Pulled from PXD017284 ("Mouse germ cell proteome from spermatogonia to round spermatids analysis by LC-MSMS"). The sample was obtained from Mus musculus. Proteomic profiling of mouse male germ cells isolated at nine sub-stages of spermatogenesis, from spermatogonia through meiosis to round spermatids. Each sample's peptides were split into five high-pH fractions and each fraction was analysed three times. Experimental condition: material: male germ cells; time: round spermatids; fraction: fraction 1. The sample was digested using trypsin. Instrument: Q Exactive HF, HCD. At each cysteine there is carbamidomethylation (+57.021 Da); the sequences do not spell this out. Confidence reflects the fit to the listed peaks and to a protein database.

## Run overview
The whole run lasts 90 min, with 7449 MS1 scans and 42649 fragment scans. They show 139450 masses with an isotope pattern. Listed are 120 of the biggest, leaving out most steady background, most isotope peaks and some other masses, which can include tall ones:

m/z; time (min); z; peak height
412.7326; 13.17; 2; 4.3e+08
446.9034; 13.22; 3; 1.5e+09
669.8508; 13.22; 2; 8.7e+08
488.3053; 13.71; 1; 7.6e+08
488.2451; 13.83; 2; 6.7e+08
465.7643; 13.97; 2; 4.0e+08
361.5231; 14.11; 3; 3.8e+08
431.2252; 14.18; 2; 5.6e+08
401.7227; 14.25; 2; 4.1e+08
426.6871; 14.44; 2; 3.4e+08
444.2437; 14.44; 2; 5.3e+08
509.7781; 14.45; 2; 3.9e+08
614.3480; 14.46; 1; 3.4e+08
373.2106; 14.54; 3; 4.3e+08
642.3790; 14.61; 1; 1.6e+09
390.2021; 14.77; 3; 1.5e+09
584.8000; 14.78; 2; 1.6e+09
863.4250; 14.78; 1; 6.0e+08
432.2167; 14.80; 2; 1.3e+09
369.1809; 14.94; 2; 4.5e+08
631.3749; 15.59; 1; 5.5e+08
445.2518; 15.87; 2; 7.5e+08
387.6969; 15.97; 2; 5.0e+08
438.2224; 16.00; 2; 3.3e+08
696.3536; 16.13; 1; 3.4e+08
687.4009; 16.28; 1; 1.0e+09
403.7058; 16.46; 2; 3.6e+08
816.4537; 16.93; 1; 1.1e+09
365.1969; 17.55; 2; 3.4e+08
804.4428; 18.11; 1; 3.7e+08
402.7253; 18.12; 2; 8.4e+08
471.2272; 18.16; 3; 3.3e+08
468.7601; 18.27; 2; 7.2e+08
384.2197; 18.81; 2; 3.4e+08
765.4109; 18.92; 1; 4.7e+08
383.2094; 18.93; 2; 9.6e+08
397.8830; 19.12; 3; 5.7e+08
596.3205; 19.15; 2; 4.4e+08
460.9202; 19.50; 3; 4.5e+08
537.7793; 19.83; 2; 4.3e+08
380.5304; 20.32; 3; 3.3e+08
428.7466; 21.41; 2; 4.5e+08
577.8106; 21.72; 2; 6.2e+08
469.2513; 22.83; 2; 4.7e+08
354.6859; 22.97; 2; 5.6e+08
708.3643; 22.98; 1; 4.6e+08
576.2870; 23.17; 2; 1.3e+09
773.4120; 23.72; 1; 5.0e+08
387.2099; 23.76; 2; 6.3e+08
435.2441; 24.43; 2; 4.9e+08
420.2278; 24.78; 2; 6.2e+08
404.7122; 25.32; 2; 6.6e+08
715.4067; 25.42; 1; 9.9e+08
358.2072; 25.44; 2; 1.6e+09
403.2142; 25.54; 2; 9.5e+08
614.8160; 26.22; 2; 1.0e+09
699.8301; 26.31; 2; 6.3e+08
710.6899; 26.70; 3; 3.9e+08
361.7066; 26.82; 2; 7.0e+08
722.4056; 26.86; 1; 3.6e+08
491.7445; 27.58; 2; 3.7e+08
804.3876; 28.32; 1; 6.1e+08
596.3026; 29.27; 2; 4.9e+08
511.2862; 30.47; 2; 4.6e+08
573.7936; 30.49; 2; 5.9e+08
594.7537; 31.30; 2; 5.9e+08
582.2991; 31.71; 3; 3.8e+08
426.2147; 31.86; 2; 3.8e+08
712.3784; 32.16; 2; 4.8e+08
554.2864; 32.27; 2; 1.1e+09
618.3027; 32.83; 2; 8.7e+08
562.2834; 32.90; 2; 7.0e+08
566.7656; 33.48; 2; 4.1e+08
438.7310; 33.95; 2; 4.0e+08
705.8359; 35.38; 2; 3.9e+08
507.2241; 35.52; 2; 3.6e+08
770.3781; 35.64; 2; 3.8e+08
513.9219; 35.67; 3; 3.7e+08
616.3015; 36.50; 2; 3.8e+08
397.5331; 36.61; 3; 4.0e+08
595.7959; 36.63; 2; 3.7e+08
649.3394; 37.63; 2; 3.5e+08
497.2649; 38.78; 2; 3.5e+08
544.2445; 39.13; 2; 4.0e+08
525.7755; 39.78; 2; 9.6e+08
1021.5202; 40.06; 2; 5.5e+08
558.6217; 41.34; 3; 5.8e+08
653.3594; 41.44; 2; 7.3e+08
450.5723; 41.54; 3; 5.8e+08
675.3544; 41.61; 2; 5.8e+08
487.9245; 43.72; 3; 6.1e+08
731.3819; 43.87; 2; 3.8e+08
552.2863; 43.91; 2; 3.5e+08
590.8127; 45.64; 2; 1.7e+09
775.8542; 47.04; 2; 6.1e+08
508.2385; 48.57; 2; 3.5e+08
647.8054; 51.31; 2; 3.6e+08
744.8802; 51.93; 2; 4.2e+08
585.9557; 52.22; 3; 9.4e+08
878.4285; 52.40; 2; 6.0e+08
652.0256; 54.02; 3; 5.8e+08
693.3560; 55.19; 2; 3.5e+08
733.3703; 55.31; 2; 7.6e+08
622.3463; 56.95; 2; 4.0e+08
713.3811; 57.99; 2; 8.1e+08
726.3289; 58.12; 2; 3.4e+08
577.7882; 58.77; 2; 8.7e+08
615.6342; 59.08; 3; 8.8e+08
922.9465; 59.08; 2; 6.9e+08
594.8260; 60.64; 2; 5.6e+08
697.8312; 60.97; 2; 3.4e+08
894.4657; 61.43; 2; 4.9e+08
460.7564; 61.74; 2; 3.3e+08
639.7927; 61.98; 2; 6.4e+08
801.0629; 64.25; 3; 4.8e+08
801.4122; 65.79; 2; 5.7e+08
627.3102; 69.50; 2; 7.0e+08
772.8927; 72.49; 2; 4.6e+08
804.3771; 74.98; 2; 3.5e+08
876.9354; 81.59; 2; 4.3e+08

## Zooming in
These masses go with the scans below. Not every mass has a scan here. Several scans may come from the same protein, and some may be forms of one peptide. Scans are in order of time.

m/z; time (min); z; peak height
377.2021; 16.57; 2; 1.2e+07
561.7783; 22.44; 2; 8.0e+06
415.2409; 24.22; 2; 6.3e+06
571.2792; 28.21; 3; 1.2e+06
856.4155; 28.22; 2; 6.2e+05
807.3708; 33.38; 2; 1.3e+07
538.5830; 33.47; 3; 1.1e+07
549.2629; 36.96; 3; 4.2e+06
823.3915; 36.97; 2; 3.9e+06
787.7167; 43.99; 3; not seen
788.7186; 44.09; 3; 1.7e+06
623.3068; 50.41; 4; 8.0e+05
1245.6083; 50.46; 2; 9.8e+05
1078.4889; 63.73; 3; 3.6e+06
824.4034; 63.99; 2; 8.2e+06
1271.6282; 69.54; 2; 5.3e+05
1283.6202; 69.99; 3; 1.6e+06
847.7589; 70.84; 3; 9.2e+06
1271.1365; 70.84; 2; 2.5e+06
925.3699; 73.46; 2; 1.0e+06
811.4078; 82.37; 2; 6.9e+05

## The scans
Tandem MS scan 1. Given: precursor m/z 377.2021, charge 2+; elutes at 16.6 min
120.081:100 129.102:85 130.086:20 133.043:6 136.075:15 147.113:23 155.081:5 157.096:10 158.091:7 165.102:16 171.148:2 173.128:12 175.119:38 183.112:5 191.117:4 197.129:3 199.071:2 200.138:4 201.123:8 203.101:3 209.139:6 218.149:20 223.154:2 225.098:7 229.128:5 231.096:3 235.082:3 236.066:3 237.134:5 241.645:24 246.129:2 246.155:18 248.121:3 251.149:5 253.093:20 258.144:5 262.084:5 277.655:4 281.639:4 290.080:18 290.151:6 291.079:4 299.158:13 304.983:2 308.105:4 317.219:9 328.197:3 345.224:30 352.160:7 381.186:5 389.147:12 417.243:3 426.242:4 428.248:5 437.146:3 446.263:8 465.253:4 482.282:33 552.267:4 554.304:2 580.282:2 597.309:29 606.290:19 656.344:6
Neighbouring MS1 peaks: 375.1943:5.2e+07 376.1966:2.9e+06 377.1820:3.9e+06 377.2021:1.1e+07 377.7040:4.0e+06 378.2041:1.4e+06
ID: GVDHVAR - low, 40% / GVHDVAR - very low, 35% / anything else - very low, 25%
Fragment matches (top candidate):
a2: 129.102
b2: 157.096
y1-NH3: 158.091
y1: 175.119
int(HV-CO): 209.139
int(DH-CO): 225.098
y2-NH3: 229.128
int(HV): 237.134
y4(2+): 241.645
y2: 246.155
int(DH): 253.093
y5(2+): 299.158
y3-NH3: 328.197
y3: 345.224
int(VDH): 352.160
y4-NH3: 465.253
y4: 482.282
y5-NH3: 580.282
y5: 597.309

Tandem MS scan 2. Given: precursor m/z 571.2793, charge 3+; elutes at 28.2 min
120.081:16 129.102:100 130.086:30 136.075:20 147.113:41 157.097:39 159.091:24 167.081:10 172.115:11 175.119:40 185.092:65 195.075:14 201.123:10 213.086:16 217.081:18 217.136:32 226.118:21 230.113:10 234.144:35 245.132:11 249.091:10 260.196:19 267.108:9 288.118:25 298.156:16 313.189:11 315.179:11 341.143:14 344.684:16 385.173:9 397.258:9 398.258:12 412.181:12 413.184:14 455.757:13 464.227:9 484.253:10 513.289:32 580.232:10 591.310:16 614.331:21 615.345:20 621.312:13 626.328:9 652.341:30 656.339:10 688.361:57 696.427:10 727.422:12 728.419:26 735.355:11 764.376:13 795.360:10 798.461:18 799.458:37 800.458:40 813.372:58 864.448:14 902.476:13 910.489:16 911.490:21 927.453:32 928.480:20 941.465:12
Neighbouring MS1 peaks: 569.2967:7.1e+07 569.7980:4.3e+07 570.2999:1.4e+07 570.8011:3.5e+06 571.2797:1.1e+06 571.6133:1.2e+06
ID: SPSEALWKPTHEDSK - high, 90%
Fragment matches:
y1-H2O: 129.102
y1-NH3: 130.086
y1: 147.113
a2: 157.097
imm(W): 159.091
b2-H2O: 167.081
b2: 185.092
y2: 234.144
int(SEA): 288.118
int(PSEA): 385.173
int(PTHED): 580.232
y11(2+): 656.339
y13(2+): 764.376
y7-H2O: 795.360
y7: 813.372
y8: 941.465

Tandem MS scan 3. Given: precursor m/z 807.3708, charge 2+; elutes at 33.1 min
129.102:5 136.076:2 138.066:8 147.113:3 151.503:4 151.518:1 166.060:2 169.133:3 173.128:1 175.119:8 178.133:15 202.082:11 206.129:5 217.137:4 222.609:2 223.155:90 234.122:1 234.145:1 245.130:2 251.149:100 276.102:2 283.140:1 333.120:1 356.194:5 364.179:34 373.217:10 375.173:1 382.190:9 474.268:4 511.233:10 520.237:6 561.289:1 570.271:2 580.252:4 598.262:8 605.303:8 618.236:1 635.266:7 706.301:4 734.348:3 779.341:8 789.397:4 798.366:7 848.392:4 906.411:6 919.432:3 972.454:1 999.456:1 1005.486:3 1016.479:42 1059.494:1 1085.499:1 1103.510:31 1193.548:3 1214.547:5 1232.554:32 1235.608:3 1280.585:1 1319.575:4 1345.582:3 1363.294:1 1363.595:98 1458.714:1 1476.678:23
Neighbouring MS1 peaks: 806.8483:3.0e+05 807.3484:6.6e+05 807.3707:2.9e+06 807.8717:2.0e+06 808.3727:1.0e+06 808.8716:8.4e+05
ID: HLMESPANEMTPTR - very high, 99%
Fragment matches:
y1: 175.119
int(LM-CO): 217.137
a2: 223.155
int(LM): 245.130
b2: 251.149
int(PAN): 283.140
y3-NH3: 356.194
b3-H2O: 364.179
y3: 373.217
b3: 382.190
y4: 474.268
b4: 511.233
a5: 570.271
b5-H2O: 580.252
b5: 598.262
y5: 605.303
y6: 734.348
parent-H2O(2+): 798.366
y7: 848.392
y8: 919.432
y9-NH3: 999.456
y9: 1016.479
y10-H2O: 1085.499
y10: 1103.510
y11-H2O: 1214.547
y11: 1232.554
y12-H2O: 1345.582
y12: 1363.595
y13: 1476.678

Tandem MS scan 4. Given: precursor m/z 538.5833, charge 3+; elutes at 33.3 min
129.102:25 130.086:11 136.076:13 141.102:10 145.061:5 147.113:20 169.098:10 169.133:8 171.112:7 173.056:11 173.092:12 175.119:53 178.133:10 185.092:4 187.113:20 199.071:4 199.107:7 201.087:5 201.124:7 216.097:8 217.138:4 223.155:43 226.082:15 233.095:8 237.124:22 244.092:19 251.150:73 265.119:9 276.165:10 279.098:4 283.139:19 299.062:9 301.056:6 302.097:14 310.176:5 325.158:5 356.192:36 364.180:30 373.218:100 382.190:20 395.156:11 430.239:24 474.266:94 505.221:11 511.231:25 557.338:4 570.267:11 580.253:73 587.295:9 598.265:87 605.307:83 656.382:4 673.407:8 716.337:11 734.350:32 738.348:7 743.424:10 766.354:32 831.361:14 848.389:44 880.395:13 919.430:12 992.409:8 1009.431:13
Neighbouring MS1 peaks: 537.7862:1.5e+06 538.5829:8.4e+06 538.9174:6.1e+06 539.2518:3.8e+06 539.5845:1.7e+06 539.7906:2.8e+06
The same neutral mass as scan 3, in a different charge state and at about the same time. The peaks in common include scan 3's b5, y1, y3, y4, y5, y6, y7 and y8.
ID: HLMESPANEMTPTR - very high, 99%
Fragment matches:
int(PA-CO): 141.102
int(PA): 169.098
int(TP-CO): 171.112
y1: 175.119
int(SP): 185.092
y3(2+): 187.113
int(TP): 199.107
int(NE-CO): 216.097
a2: 223.155
int(NE-H2O): 226.082
int(MT): 233.095
int(NE): 244.092
b2: 251.150
y2: 276.165
int(PAN): 283.139
y3-NH3: 356.192
b3-H2O: 364.180
y3: 373.218
b3: 382.190
y4: 474.266
b9(2+): 505.221
b4: 511.231
a5: 570.267
b5-H2O: 580.253
y5-H2O: 587.295
b5: 598.265
y5: 605.307
y6-H2O: 716.337
y6: 734.350
b7: 766.354
y7-NH3: 831.361
y7: 848.389
b8: 880.395
y8: 919.430
b9-NH3: 992.409
b9: 1009.431

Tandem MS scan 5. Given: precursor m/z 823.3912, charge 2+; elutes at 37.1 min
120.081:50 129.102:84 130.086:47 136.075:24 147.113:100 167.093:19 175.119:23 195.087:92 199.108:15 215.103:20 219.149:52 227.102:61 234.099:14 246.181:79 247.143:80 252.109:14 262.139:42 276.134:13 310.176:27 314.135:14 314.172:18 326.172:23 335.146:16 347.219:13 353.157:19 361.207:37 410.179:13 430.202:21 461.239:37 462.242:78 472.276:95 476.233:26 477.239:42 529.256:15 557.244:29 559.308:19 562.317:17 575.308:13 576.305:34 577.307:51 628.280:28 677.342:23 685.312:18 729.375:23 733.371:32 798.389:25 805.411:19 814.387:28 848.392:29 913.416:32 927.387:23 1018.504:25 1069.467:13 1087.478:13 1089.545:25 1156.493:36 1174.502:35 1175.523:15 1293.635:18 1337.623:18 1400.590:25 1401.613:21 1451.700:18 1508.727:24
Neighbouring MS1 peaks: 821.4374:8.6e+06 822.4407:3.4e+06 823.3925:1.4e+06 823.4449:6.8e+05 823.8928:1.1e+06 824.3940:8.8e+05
ID: HGGTGFAGIDSSSPEVK - very high, 99%
Fragment matches:
imm(F): 120.081
y1-H2O: 129.102
y1-NH3: 130.086
y1: 147.113
a2: 167.093
b2: 195.087
int(PE-CO): 199.108
int(PE): 227.102
b3-H2O: 234.099
y2: 246.181
b3: 252.109
int(GFA): 276.134
int(SPE): 314.135
int(PEV): 326.172
b4-H2O: 335.146
b4: 353.157
b5: 410.179
y4: 472.276
b6: 557.244
y5: 559.308
b7: 628.280
b8: 685.312
y7: 733.371
b9: 798.389
parent-H2O(2+): 814.387
y8: 848.392
b10: 913.416
y10: 1018.504
b12-H2O: 1069.467
b12: 1087.478
y11: 1089.545
b13-H2O: 1156.493
b13: 1174.502
y13: 1293.635
b15: 1400.590
y15: 1451.700
y16: 1508.727

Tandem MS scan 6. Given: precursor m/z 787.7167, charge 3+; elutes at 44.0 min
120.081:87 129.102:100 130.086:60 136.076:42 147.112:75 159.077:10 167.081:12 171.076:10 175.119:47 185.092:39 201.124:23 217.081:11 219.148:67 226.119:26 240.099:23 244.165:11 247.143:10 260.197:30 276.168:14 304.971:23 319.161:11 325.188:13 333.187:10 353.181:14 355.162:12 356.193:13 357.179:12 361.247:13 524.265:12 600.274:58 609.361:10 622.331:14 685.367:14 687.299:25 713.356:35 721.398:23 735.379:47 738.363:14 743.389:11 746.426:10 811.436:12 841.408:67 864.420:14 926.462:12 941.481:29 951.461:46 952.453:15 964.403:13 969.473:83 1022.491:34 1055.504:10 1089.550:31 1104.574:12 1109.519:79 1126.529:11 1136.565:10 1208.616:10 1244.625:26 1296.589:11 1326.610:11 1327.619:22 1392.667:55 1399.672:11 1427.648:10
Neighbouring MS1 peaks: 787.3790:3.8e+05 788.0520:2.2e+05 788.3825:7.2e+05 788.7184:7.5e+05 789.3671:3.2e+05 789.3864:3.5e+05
ID: REEGQLQQPSVSASEGTGLMTR - very high, 99%
Fragment matches:
y1: 175.119
y2: 276.168
b6(2+): 357.179
b5: 600.274
b6: 713.356
y7: 735.379
b7: 841.408
y8: 864.420
a8: 941.481
y9: 951.461
b8-NH3: 952.453
b8: 969.473
y10: 1022.491
y11: 1109.519
y12: 1208.616
y14: 1392.667

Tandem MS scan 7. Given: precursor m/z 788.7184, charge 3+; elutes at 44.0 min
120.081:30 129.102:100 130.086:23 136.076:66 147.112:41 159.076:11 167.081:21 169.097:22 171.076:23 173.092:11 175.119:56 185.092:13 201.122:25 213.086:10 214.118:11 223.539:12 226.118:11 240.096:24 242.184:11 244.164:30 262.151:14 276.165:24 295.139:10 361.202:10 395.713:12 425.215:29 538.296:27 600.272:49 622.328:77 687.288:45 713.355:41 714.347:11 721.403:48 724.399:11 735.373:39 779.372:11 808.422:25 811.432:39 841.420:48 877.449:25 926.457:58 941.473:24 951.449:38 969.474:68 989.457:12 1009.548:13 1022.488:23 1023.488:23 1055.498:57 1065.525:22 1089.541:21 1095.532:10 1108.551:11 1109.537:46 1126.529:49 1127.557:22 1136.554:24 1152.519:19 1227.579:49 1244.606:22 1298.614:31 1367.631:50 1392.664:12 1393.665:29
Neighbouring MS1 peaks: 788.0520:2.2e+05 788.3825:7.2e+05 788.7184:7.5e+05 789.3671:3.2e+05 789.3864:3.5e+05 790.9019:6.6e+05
ID: REEGQLQQPSVSASEGTGLMTR as its M+3 isotope - high, 90%
Fragment matches:
y1: 175.119
y2: 276.165
b5: 600.272
b6: 713.355
y7: 735.373
b7: 841.420
a8: 941.473
y9: 951.449
b8: 969.474
y10: 1022.488
y10+i: 1023.488
y11: 1109.537
b10-NH3: 1136.554
y14: 1392.664
b13-NH3: 1393.665

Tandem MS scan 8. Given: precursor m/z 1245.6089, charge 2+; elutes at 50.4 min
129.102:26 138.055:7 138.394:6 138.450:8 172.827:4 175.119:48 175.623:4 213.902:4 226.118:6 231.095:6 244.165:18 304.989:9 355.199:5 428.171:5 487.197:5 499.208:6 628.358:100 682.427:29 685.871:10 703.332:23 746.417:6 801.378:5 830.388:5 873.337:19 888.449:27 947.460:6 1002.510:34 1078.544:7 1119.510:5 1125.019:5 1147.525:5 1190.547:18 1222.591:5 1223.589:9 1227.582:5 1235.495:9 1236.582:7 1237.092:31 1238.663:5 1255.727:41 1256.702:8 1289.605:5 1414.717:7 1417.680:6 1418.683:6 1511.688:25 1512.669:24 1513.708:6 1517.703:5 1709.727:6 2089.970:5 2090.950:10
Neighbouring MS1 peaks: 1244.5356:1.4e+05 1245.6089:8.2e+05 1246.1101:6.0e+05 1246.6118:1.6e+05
ID: EIRESTGAQVQVAGDMLPNSTER as its M+2 isotope - high, 90%
Fragment matches:
y1: 175.119
y6: 703.332
y8: 947.460
y10: 1119.510
y11: 1190.547
y12: 1289.605
y13: 1417.680
y13+i: 1418.683
y20: 2089.970

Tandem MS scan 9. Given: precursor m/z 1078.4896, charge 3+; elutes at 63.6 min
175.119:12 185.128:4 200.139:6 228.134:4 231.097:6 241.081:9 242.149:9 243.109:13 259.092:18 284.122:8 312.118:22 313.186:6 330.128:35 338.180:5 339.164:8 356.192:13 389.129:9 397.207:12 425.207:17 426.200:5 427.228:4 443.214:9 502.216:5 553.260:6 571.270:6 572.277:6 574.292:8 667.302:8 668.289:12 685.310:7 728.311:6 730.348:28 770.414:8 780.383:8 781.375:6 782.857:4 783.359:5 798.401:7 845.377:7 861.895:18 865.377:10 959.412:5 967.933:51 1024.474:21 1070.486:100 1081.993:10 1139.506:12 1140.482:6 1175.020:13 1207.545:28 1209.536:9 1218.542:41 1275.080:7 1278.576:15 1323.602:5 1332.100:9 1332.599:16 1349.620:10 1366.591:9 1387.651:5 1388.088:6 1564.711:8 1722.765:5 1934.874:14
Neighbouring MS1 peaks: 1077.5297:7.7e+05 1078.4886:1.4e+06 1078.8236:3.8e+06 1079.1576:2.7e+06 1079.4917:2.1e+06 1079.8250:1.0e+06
ID: EEALQNISADDLPDSASQAAHPQDSAFSYR - very high, 99%
Fragment matches:
y1: 175.119
int(AL): 185.128
int(NI-CO): 200.139
int(NI): 228.134
a2: 231.097
b2-H2O: 241.081
int(LQ): 242.149
int(QN): 243.109
b2: 259.092
b3-H2O: 312.118
int(ALQ): 313.186
b3: 330.128
y2: 338.180
int(LQN): 356.192
int(SADD): 389.129
y3: 425.207
int(ALQN): 427.228
b4: 443.214
b5-H2O: 553.260
b5: 571.270
y4: 572.277
b6-H2O: 667.302
b6-NH3: 668.289
b6: 685.310
y6: 730.348
b7-H2O: 780.383
b7-NH3: 781.375
y14(2+): 782.857
y14(2+)+i: 783.359
b7: 798.401
y7: 845.377
y16(2+): 861.895
y18-NH3(2+): 959.412
y18(2+): 967.933
y19(2+): 1024.474
y9: 1070.486
y20(2+): 1081.993
y21(2+): 1139.506
y22(2+): 1175.020
y10: 1207.545
y23-H2O(2+): 1209.536
y23(2+): 1218.542
y24(2+): 1275.080
y11: 1278.576
y25-NH3(2+): 1323.602
y25(2+): 1332.100
y12-NH3: 1332.599
y12: 1349.620
y14: 1564.711
y16: 1722.765
y18: 1934.874

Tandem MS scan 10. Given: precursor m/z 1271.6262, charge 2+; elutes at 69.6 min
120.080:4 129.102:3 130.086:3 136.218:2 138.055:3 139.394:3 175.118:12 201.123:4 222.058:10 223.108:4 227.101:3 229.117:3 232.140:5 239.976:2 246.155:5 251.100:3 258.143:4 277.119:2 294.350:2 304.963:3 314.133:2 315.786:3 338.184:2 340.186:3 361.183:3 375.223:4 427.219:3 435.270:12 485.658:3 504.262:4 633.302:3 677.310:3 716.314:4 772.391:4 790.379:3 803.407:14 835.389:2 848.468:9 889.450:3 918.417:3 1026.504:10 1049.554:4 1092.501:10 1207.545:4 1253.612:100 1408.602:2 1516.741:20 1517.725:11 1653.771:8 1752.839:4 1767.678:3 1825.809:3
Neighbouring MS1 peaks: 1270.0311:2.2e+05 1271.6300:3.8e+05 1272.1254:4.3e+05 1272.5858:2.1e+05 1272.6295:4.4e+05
ID: SYSPELIVHPVLDSSN[+0.9840]AVEEVEK - very high, 98%
Fragment matches:
y1-H2O: 129.102
y1-NH3: 130.086
a2: 223.108
b2: 251.100
y2-H2O: 258.143
int(SPE): 314.133
int(PEL): 340.186
y3: 375.223
y4: 504.262
y5: 633.302
b6: 677.310
b7-H2O: 772.391
b7: 790.379
y7: 803.407
b8: 889.450
y8: 918.417
b9: 1026.504
y10: 1092.501
y11: 1207.545
y14: 1516.741
y15: 1653.771
y16: 1752.839

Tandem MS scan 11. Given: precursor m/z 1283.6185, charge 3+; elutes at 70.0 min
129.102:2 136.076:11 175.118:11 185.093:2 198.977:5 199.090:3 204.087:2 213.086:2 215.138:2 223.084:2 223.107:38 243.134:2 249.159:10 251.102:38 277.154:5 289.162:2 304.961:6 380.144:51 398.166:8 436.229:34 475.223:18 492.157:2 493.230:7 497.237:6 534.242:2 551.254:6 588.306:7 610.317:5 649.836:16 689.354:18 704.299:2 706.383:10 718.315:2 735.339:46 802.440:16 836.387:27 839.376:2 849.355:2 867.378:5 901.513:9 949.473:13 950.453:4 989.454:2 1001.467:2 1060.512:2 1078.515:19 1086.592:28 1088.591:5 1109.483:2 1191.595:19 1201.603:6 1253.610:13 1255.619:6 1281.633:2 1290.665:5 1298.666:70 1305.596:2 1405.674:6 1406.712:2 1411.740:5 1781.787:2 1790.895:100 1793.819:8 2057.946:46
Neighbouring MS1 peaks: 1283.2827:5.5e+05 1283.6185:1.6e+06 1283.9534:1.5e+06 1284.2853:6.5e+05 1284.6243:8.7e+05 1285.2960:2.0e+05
ID: no peptide assigned

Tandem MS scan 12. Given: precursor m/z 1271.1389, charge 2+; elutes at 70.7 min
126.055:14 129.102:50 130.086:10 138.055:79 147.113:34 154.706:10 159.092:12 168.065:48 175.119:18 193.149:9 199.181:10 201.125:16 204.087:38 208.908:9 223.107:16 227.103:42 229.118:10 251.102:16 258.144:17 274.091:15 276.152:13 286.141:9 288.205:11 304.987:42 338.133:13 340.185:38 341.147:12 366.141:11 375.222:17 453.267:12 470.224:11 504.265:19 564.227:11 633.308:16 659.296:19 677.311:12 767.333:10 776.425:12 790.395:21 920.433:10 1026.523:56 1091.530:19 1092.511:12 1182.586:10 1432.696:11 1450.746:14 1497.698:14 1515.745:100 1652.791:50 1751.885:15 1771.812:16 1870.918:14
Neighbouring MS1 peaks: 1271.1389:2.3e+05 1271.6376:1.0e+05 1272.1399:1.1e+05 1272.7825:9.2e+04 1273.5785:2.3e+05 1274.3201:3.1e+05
Compared with scan 10, this peptide measures about 0.97 Da lighter. Shared peaks include scan 10's b2, b6, b7, b9, y3, y4 and y5. Moved by the same mass: scan 10's y10 to 1091.530, y14 to 1515.745, y15 to 1652.791, y16 to 1751.885.
ID: SYSPELIVHPVLDSSNAVEEVEK - very high, 99%
Fragment matches:
y1-H2O: 129.102
y1-NH3: 130.086
y1: 147.113
int(LD-CO): 201.125
a2: 223.107
int(PE): 227.103
int(LD): 229.118
b2: 251.102
y2-H2O: 258.144
y2: 276.152
b3: 338.133
int(PEL): 340.185
y3: 375.222
int(PELI): 453.267
y4: 504.265
b5: 564.227
y5: 633.308
b6-H2O: 659.296
b6: 677.311
b7: 790.395
b9: 1026.523
y10: 1091.530
b13: 1450.746
y14: 1515.745
y15: 1652.791
y16: 1751.885

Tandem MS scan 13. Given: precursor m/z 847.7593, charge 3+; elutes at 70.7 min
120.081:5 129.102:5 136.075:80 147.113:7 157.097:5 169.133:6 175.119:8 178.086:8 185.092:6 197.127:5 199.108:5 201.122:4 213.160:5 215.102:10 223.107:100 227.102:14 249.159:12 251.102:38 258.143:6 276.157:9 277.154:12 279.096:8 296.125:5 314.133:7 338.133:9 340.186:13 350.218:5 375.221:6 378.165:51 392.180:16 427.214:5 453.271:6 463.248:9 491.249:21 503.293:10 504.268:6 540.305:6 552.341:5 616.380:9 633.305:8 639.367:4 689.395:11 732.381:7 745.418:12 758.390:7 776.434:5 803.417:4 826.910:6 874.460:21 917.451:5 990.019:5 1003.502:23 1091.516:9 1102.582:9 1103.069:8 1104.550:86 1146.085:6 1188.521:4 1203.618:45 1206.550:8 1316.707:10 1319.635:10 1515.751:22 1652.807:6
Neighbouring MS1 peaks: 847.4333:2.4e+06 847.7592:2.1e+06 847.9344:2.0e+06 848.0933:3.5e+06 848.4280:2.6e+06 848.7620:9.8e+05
Same neutral mass as scan 12, in a different charge state and at about the same time. Shared peaks include scan 12's y1, y2, y3, y4, y5, y10, y14 and y15.
ID: SYSPELIVHPVLDSSNAVEEVEK - very high, 99%
Fragment matches:
y1-H2O: 129.102
imm(Y): 136.075
y1: 147.113
int(SP-CO): 157.097
int(PV-CO): 169.133
int(SP): 185.092
int(PV): 197.127
int(PE-CO): 199.108
int(IV): 213.160
a2: 223.107
int(PE): 227.102
b2: 251.102
y2-H2O: 258.143
y2: 276.157
int(SPE-H2O): 296.125
int(SPE): 314.133
b3: 338.133
int(PEL): 340.186
int(IVH): 350.218
y3: 375.221
int(PELI): 453.271
y4: 504.268
int(PELIV): 552.341
y5: 633.305
int(PELIVH): 689.395
y6: 732.381
y14(2+): 758.390
y7: 803.417
y15(2+): 826.910
y8: 917.451
y10: 1091.516
y20(2+): 1102.582
y21(2+): 1146.085
y11-H2O: 1188.521
y11: 1206.550
y12: 1319.635
y14: 1515.751
y15: 1652.807
Another precursor seems to contribute: VDYLVTEEEINLTR (2+, m/z 847.43): y1 175.119, b2 215.102, b3 378.165, b4 491.249, y4 503.293, y5 616.380, y6 745.418, y7 874.460, y8 1003.502, y9 1104.550, y10 1203.618, y11 1316.707

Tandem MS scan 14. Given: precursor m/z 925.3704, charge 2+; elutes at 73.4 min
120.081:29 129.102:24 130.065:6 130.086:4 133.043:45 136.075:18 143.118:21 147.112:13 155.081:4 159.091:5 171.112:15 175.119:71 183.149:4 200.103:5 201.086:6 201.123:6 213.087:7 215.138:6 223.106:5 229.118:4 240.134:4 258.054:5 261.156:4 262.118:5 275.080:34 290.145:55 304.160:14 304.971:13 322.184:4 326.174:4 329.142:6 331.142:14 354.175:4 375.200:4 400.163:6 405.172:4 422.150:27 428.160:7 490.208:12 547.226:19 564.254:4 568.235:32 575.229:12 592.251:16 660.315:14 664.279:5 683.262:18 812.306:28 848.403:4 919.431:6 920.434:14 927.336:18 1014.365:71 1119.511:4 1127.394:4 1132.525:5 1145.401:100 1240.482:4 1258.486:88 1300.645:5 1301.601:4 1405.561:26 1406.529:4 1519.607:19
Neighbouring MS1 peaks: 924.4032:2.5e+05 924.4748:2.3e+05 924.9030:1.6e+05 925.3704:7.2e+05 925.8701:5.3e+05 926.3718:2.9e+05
ID: GLCNFLMSDEDYDDR - very high, 99%
Fragment matches:
imm(F): 120.081
imm(C(cam)): 133.043
imm(Y): 136.075
a2: 143.118
b2: 171.112
y1: 175.119
int(NF): 262.118
int(CN): 275.080
y2: 290.145
b3: 331.142
int(NFL): 375.200
y3: 405.172
int(CNF): 422.150
b4-NH3: 428.160
y4: 568.235
b5-NH3: 575.229
b5: 592.251
y5: 683.262
y6: 812.306
y7: 927.336
y8: 1014.365
y9-H2O: 1127.394
y9: 1145.401
y10-H2O: 1240.482
y10: 1258.486
y11: 1405.561
y12: 1519.607

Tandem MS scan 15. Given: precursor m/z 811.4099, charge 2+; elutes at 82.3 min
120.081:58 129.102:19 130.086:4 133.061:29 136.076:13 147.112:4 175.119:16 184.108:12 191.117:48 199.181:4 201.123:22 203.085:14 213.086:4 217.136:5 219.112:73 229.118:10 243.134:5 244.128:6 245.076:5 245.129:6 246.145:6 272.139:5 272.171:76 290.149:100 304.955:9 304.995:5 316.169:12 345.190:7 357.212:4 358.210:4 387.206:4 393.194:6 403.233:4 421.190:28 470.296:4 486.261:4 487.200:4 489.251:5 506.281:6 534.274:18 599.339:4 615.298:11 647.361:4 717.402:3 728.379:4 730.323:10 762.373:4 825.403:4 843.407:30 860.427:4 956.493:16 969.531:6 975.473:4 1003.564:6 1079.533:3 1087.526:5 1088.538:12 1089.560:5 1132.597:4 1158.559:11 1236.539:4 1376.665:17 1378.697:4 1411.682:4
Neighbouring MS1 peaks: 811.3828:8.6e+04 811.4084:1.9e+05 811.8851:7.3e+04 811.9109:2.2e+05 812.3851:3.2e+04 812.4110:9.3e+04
ID: AFAMIIDKLEEDIN - very high, 99%
Fragment matches:
imm(F): 120.081
y1: 133.061
a2: 191.117
int(AM): 203.085
int(MI-CO): 217.136
b2: 219.112
y2-NH3: 229.118
int(LE): 243.134
int(DK): 244.128
int(ED): 245.076
int(MI): 245.129
y2: 246.145
b3-H2O: 272.139
b3: 290.149
int(AMI): 316.169
int(IDK): 357.212
a4: 393.194
b4: 421.190
int(IIDK): 470.296
int(LEED): 487.200
a5: 506.281
b5: 534.274
b6: 647.361
b7: 762.373
y7-NH3: 843.407
y7: 860.427
y8: 975.473
b9: 1003.564
y9: 1088.538
b10: 1132.597
b12: 1376.665

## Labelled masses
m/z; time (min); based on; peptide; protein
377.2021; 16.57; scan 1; GVDHVAR (only a guess); -
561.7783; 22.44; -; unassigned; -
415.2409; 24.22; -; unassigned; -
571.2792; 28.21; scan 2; SPSEALWKPTHEDSK; Gtf3c4
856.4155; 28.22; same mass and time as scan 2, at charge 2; SPSEALWKPTHEDSK; Gtf3c4
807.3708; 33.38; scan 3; HLMESPANEMTPTR; Lap3
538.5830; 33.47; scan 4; HLMESPANEMTPTR; Lap3
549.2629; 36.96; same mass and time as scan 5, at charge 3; HGGTGFAGIDSSSPEVK; Pcbp1
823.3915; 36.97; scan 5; HGGTGFAGIDSSSPEVK; Pcbp1
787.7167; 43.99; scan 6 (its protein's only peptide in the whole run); REEGQLQQPSVSASEGTGLMTR; Herc1 (rests on one peptide)
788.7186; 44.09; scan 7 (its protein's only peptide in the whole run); REEGQLQQPSVSASEGTGLMTR as its M+3 isotope; Herc1 (rests on one peptide)
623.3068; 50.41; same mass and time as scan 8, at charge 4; EIRESTGAQVQVAGDMLPNSTER as its M+2 isotope; Pcbp1 (or a close relative)
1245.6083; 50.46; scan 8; EIRESTGAQVQVAGDMLPNSTER as its M+2 isotope; Pcbp1 (or a close relative)
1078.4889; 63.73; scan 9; EEALQNISADDLPDSASQAAHPQDSAFSYR; Gapvd1
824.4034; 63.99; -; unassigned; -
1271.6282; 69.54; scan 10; SYSPELIVHPVLDSSN[+0.9840]AVEEVEK; Naxd
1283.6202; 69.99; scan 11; unassigned; -
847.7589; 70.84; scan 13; SYSPELIVHPVLDSSNAVEEVEK; Naxd
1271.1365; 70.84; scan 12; SYSPELIVHPVLDSSNAVEEVEK; Naxd
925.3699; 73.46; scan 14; GLCNFLMSDEDYDDR; Gtf3c4
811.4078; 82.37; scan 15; AFAMIIDKLEEDIN; Pcbp1

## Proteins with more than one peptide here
- Scans 2 and 14: 2 peptides of General transcription factor 3C polypeptide 4 (Gtf3c4, Q8BMQ2). These scans cover residues 587-601 and 706-720 of its 817 residues.
- Scans 5, 8 and 15: 3 peptides of Poly(rC)-binding protein 1 (Pcbp1, P60335). These scans cover residues 71-84, 122-144 and 252-268 of its 356 residues. 1 of the peptides could also come from a close relative.